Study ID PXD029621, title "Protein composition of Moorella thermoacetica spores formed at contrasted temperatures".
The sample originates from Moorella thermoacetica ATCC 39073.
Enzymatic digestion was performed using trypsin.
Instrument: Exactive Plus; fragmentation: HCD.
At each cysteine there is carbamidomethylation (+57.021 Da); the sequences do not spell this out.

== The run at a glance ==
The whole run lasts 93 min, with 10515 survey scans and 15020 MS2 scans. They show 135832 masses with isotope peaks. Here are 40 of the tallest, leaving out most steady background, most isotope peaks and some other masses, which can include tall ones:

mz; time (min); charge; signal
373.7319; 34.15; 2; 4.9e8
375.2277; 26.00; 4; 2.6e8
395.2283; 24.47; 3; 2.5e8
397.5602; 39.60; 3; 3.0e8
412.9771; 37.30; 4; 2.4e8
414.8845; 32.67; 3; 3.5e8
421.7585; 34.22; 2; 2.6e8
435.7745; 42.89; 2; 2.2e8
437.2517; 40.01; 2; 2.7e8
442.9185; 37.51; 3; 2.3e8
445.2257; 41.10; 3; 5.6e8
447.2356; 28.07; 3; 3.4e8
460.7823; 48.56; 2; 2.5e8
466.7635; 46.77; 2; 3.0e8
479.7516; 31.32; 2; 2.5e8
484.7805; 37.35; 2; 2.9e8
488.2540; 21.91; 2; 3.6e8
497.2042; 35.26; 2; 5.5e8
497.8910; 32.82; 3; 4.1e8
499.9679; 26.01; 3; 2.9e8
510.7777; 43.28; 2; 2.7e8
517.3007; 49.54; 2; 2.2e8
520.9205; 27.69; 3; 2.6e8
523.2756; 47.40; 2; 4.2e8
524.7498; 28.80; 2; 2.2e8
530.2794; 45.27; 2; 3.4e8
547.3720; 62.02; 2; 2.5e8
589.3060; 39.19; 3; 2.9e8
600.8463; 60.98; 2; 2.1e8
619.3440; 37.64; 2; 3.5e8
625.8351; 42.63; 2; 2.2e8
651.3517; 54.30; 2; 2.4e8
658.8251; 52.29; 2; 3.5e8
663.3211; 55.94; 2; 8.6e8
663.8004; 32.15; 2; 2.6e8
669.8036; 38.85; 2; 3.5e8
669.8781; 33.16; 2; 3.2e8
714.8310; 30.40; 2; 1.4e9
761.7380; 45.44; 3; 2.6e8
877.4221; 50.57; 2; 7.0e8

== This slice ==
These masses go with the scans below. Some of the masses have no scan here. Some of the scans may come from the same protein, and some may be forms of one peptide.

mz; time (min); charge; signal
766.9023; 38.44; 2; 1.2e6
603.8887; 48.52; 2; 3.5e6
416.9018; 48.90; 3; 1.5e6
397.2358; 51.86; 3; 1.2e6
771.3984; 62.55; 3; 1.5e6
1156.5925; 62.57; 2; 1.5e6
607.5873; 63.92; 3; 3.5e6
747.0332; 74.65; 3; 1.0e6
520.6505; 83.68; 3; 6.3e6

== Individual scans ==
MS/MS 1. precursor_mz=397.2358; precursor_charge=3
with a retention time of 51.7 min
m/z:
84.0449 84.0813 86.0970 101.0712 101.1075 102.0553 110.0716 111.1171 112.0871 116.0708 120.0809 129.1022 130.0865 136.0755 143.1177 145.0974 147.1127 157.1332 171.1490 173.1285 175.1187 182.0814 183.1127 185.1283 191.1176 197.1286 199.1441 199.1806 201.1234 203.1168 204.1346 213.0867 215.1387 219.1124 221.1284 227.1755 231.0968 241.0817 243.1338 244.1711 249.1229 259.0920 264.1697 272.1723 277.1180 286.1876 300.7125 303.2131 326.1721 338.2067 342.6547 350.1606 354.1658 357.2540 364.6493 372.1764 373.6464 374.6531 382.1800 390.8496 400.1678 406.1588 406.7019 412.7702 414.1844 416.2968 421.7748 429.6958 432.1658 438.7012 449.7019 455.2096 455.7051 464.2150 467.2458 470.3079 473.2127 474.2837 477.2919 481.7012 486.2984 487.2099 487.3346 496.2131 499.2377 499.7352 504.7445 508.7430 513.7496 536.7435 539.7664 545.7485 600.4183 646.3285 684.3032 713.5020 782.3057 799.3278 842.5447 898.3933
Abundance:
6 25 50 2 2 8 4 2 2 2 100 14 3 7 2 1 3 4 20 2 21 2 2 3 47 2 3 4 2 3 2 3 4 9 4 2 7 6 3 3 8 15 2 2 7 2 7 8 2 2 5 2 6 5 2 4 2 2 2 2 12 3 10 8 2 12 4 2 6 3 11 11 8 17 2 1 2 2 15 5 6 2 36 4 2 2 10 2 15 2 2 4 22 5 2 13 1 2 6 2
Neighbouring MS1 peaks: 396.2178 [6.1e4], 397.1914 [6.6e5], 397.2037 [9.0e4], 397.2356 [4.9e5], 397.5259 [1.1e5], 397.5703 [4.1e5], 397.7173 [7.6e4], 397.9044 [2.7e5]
Peptide call: AFEELLAIKR, probability 99%
Assignments: 175.1187 = y1, 303.2131 = y2, 416.2968 = y3, 487.3346 = y4, 244.1711 = y4++, 600.4183 = y5, 300.7125 = y5++, 713.5020 = y6, 357.2540 = y6++, 842.5447 = y7, 421.7748 = y7++, 486.2984 = y8++, 219.1124 = b2, 286.1876 = y2-NH3, 470.3079 = y4-NH3, 412.7702 = y7-H2O++, 477.2919 = y8-H2O++, 191.1176 = a2, 157.1332 = LA-CO internal, 185.1283 = LA internal, 199.1806 = LL-CO internal, 215.1387 = EL-CO internal, 227.1755 = LL internal, 231.0968 = EE-CO internal, 241.0817 = EE-H2O internal, 243.1338 = EL internal, 249.1229 = FE-CO internal, 259.0920 = EE internal, 277.1180 = FE internal, 354.1658 = EEL-H2O internal, 372.1764 = EEL internal, 406.1588 = FEE internal, 84.0449 = Imm-E-H2O, 84.0813 = Imm-K-NH3, 86.0970 = Imm-L/I, 101.1075 = Imm-K, 102.0553 = Imm-E, 112.0871 = Imm-R-NH3, 120.0809 = Imm-F

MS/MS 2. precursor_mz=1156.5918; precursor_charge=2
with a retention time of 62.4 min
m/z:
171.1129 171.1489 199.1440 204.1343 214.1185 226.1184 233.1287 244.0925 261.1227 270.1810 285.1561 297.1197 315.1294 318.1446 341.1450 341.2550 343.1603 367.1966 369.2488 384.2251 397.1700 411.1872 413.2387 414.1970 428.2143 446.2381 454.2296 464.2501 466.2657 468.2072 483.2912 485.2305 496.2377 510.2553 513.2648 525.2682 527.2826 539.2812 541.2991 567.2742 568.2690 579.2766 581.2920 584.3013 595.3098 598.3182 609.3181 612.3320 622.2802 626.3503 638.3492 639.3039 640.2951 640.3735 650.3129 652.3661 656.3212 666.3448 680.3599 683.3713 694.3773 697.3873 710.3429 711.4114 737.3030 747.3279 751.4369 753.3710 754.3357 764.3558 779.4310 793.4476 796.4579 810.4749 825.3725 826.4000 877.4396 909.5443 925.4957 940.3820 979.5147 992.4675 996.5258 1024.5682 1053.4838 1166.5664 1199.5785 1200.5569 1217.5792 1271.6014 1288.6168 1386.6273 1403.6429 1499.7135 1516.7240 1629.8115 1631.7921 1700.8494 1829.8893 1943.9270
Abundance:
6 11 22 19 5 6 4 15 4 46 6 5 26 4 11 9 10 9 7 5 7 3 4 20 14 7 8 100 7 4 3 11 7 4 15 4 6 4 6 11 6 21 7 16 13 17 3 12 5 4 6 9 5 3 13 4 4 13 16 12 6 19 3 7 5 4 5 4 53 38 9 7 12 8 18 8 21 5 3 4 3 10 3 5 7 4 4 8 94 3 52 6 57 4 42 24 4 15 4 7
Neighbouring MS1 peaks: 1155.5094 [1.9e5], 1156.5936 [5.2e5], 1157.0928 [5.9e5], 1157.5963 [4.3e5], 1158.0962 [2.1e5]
Peptide call: VVAVNEALLDAPQDINADPYGK, probability 99%
Assignments: 204.1343 = y2, 367.1966 = y3, 464.2501 = y4, 579.2766 = y5, 650.3129 = y6, 764.3558 = y7, 877.4396 = y8, 992.4675 = y9, 1217.5792 = y11, 1288.6168 = y12, 1403.6429 = y13, 1516.7240 = y14, 1629.8115 = y15, 1700.8494 = y16, 1829.8893 = y17, 1943.9270 = y18, 199.1440 = b2, 270.1810 = b3, 369.2488 = b4, 483.2912 = b5, 612.3320 = b6, 683.3713 = b7, 796.4579 = b8, 909.5443 = b9, 1024.5682 = b10, 446.2381 = y4-H2O, 747.3279 = y7-NH3, 1199.5785 = y11-H2O, 1200.5569 = y11-NH3, 1386.6273 = y13-NH3, 466.2657 = b5-NH3, 595.3098 = b6-NH3, 666.3448 = b7-NH3, 779.4310 = b8-NH3, 171.1489 = a2, 341.2550 = a4, 171.1129 = VA internal, 214.1185 = VN internal, 226.1184 = PQ internal, 233.1287 = PY-CO internal, 244.0925 = NE internal, 261.1227 = PY internal, 285.1561 = AVN internal, 297.1197 = NEA-H2O internal, 315.1294 = NEA internal, 318.1446 = PYG internal, 341.1450 = PQD internal, 343.1603 = VNE internal, 384.2251 = VAVN internal, 413.2387 = ALLD internal, 414.1970 = AVNE internal, 428.2143 = NEAL internal, 454.2296 = PQDI internal, 568.2690 = PQDIN internal

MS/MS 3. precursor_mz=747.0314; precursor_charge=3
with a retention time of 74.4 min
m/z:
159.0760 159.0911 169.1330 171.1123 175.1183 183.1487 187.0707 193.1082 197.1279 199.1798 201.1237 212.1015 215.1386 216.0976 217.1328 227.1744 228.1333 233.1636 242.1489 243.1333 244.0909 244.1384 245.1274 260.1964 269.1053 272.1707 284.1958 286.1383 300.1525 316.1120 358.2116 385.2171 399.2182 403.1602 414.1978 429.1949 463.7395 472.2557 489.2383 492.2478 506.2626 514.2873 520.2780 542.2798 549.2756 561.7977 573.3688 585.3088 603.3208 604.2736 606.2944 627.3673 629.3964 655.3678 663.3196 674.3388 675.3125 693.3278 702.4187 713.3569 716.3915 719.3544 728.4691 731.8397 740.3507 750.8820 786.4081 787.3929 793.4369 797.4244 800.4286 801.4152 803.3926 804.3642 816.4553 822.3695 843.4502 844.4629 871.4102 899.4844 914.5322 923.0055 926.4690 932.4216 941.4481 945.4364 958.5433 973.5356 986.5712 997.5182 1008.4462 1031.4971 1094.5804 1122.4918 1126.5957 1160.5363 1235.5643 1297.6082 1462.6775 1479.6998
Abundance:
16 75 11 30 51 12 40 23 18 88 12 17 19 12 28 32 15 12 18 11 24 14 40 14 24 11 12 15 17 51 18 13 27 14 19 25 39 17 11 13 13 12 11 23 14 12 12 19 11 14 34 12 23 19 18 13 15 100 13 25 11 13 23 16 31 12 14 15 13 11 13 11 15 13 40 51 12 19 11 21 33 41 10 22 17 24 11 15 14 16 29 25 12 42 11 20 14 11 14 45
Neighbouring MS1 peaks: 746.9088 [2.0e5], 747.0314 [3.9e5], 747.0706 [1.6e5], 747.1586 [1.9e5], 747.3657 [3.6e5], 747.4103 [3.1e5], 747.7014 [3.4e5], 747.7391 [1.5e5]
Peptide call: no reliable match

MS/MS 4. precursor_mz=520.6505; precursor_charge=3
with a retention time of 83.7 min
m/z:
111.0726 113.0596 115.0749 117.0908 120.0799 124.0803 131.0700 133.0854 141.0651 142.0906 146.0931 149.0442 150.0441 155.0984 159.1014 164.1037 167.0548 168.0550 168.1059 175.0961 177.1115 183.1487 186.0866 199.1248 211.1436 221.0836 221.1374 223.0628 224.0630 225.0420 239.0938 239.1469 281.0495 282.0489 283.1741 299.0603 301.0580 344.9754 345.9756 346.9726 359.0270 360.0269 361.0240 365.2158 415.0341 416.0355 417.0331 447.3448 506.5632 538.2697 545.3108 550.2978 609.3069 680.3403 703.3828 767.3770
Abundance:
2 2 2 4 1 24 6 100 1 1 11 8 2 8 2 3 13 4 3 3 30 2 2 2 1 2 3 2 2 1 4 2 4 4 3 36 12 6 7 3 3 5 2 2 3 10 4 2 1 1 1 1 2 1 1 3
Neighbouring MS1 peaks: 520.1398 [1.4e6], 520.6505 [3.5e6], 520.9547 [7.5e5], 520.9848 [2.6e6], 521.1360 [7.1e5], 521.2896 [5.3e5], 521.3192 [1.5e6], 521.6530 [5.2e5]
Peptide call: not identified

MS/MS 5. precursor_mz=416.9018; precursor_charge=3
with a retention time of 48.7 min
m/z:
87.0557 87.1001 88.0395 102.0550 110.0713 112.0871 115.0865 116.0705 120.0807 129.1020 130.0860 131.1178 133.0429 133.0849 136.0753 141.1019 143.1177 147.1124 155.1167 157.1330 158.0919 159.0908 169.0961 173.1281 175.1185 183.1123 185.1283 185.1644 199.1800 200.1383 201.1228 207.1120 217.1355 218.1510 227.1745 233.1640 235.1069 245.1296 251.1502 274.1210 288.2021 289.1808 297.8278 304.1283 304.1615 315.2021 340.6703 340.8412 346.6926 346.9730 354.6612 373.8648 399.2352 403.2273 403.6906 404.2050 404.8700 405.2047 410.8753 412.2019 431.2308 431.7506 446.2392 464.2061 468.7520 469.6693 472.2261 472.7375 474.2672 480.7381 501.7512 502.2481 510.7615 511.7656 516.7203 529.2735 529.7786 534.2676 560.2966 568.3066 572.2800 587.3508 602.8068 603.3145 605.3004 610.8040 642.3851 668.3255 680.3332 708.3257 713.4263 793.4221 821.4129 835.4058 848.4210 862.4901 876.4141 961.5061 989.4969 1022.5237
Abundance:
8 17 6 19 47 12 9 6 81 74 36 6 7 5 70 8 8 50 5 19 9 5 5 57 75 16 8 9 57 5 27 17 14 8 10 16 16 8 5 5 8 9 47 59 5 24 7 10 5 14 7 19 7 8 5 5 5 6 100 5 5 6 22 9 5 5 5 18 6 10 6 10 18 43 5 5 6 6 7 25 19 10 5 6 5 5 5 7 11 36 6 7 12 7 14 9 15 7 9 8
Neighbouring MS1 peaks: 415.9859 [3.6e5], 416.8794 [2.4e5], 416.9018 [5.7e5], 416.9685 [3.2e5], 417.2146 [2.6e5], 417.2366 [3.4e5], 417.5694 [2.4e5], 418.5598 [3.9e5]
Peptide call: IICFRPFPAK, probability 99%
Assignments: 147.1124 = y1, 218.1510 = y2, 315.2021 = y3, 862.4901 = y7, 431.7506 = y7++, 1022.5237 = y8, 511.7656 = y8++, 568.3066 = y9++, 227.1745 = b2, 534.2676 = b4, 129.1020 = y1-H2O, 130.0860 = y1-NH3, 200.1383 = y2-H2O, 201.1228 = y2-NH3, 199.1800 = a2, 464.2061 = CFR internal, 112.0871 = Imm-R-NH3, 120.0807 = Imm-F, 133.0429 = Imm-C(cam)

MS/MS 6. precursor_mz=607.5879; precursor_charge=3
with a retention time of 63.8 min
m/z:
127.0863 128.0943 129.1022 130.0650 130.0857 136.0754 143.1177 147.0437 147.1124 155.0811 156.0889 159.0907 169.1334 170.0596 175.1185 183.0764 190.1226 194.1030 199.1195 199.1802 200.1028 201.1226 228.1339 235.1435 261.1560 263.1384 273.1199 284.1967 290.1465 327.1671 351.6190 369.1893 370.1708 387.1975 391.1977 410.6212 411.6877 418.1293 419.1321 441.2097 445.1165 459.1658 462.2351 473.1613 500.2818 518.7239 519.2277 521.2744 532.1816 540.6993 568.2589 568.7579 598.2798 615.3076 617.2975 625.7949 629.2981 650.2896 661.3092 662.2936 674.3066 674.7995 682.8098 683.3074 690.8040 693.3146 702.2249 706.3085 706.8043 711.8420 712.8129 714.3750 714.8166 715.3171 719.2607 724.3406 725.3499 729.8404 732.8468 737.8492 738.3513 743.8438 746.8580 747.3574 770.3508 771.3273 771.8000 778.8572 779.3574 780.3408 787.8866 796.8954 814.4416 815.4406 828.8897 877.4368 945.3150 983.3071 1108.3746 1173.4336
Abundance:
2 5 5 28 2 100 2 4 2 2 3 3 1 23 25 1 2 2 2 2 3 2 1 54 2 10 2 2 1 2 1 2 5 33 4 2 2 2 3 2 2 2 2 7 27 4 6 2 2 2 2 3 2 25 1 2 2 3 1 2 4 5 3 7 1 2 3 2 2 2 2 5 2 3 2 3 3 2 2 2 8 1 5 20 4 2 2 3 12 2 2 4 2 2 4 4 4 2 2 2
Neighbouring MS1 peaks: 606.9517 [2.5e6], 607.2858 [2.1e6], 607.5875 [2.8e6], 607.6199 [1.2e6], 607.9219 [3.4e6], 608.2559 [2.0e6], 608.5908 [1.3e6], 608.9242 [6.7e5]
Peptide call: no confident match

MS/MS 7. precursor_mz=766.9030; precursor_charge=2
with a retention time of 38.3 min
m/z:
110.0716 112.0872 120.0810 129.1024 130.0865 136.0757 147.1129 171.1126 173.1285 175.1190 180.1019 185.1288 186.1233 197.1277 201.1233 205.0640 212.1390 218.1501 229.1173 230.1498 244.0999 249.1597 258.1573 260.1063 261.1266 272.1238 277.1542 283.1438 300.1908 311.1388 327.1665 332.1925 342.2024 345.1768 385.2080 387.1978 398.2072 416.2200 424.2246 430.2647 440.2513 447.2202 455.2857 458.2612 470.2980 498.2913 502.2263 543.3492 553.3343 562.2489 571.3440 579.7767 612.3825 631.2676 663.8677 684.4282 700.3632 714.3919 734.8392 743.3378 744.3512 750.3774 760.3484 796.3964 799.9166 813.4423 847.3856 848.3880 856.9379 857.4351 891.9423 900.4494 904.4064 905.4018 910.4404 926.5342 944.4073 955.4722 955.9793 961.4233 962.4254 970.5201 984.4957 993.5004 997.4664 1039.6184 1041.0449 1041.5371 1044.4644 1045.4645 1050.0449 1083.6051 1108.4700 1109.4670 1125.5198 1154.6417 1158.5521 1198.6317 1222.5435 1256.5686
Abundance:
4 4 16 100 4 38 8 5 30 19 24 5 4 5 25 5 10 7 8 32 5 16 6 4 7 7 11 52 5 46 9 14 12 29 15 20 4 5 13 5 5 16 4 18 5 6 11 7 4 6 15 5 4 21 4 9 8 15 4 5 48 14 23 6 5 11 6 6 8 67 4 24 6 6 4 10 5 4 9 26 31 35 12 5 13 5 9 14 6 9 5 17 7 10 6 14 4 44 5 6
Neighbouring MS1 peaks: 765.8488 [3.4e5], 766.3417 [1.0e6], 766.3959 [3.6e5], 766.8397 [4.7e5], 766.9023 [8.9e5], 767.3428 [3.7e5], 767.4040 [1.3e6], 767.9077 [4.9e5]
Peptide call: unknown

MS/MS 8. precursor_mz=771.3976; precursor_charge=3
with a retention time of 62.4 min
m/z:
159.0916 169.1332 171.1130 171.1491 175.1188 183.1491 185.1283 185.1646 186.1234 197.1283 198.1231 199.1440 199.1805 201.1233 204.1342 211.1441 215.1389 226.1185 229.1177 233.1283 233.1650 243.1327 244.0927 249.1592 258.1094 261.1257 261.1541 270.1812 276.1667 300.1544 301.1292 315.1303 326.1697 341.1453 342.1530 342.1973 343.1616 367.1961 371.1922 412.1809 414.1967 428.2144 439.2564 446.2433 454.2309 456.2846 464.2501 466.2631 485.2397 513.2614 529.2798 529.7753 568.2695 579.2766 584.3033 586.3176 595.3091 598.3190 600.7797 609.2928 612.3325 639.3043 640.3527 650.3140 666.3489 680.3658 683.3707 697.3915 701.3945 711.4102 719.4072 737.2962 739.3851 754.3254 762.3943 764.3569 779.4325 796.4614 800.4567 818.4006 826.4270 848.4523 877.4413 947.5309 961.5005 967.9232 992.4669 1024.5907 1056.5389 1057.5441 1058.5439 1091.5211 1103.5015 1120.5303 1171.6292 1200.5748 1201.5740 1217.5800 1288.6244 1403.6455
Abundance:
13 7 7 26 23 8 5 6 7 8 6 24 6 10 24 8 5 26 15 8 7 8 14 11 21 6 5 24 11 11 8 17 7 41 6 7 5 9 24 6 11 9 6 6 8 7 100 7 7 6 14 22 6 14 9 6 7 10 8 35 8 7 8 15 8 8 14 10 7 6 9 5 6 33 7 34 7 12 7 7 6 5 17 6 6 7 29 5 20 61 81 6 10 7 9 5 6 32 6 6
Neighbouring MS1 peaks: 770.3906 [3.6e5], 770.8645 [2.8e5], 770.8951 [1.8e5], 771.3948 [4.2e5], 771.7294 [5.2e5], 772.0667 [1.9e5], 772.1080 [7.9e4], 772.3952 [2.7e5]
Same neutral mass as scan 2, in a different charge state and at about the same time. The peaks in common include scan 2's y5, y6, y7, y8, y9, y11, y12 and y13.
Peptide call: VVAVNEALLDAPQDINADPYGK, probability 99%
Assignments: 204.1342 = y2, 367.1961 = y3, 464.2501 = y4, 579.2766 = y5, 650.3140 = y6, 764.3569 = y7, 877.4413 = y8, 992.4669 = y9, 1120.5303 = y10, 1217.5800 = y11, 609.2928 = y11++, 1288.6244 = y12, 1403.6455 = y13, 199.1440 = b2, 270.1812 = b3, 612.3325 = b6, 683.3707 = b7, 796.4614 = b8, 186.1234 = y2-H2O, 1103.5015 = y10-NH3, 600.7797 = y11-NH3++, 466.2631 = b5-NH3, 595.3091 = b6-NH3, 666.3489 = b7-NH3, 779.4325 = b8-NH3, 171.1491 = a2, 171.1130 = VA internal, 185.1283 = AL internal, 198.1231 = PQ-CO internal, 201.1233 = LD-CO internal, 226.1185 = PQ internal, 229.1177 = LD internal, 233.1283 = PY-CO internal, 244.0927 = NE internal, 261.1257 = PY internal, 300.1544 = LDA internal, 315.1303 = NEA internal, 341.1453 = PQD internal, 343.1616 = VNE internal, 412.1809 = DAPQ internal, 414.1967 = AVNE internal, 428.2144 = NEAL internal, 454.2309 = PQDI internal, 568.2695 = PQDIN internal

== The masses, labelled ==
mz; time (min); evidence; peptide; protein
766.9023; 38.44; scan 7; unlabelled; -
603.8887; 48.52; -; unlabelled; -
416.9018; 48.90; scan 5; IICFRPFPAK; Pyruvate ferredoxin oxidoreductase, alpha subunit (Q2RLH7)
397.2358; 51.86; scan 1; AFEELLAIKR; Pyruvate ferredoxin oxidoreductase, alpha subunit (Q2RLH7)
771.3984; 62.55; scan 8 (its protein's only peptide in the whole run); VVAVNEALLDAPQDINADPYGK; Glycine cleavage system H protein (A0AAC9MVX4) (rests on one peptide)
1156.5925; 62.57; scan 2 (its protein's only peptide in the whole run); VVAVNEALLDAPQDINADPYGK; Glycine cleavage system H protein (A0AAC9MVX4) (rests on one peptide)
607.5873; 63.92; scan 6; unlabelled; -
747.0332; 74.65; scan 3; unlabelled; -
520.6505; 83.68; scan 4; unlabelled; -

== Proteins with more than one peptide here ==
- Scans 1 and 5: 2 peptides of Pyruvate ferredoxin oxidoreductase, alpha subunit (Moth_0378, Q2RLH7). These scans cover residues 295-304 and 369-378 of its 405 residues.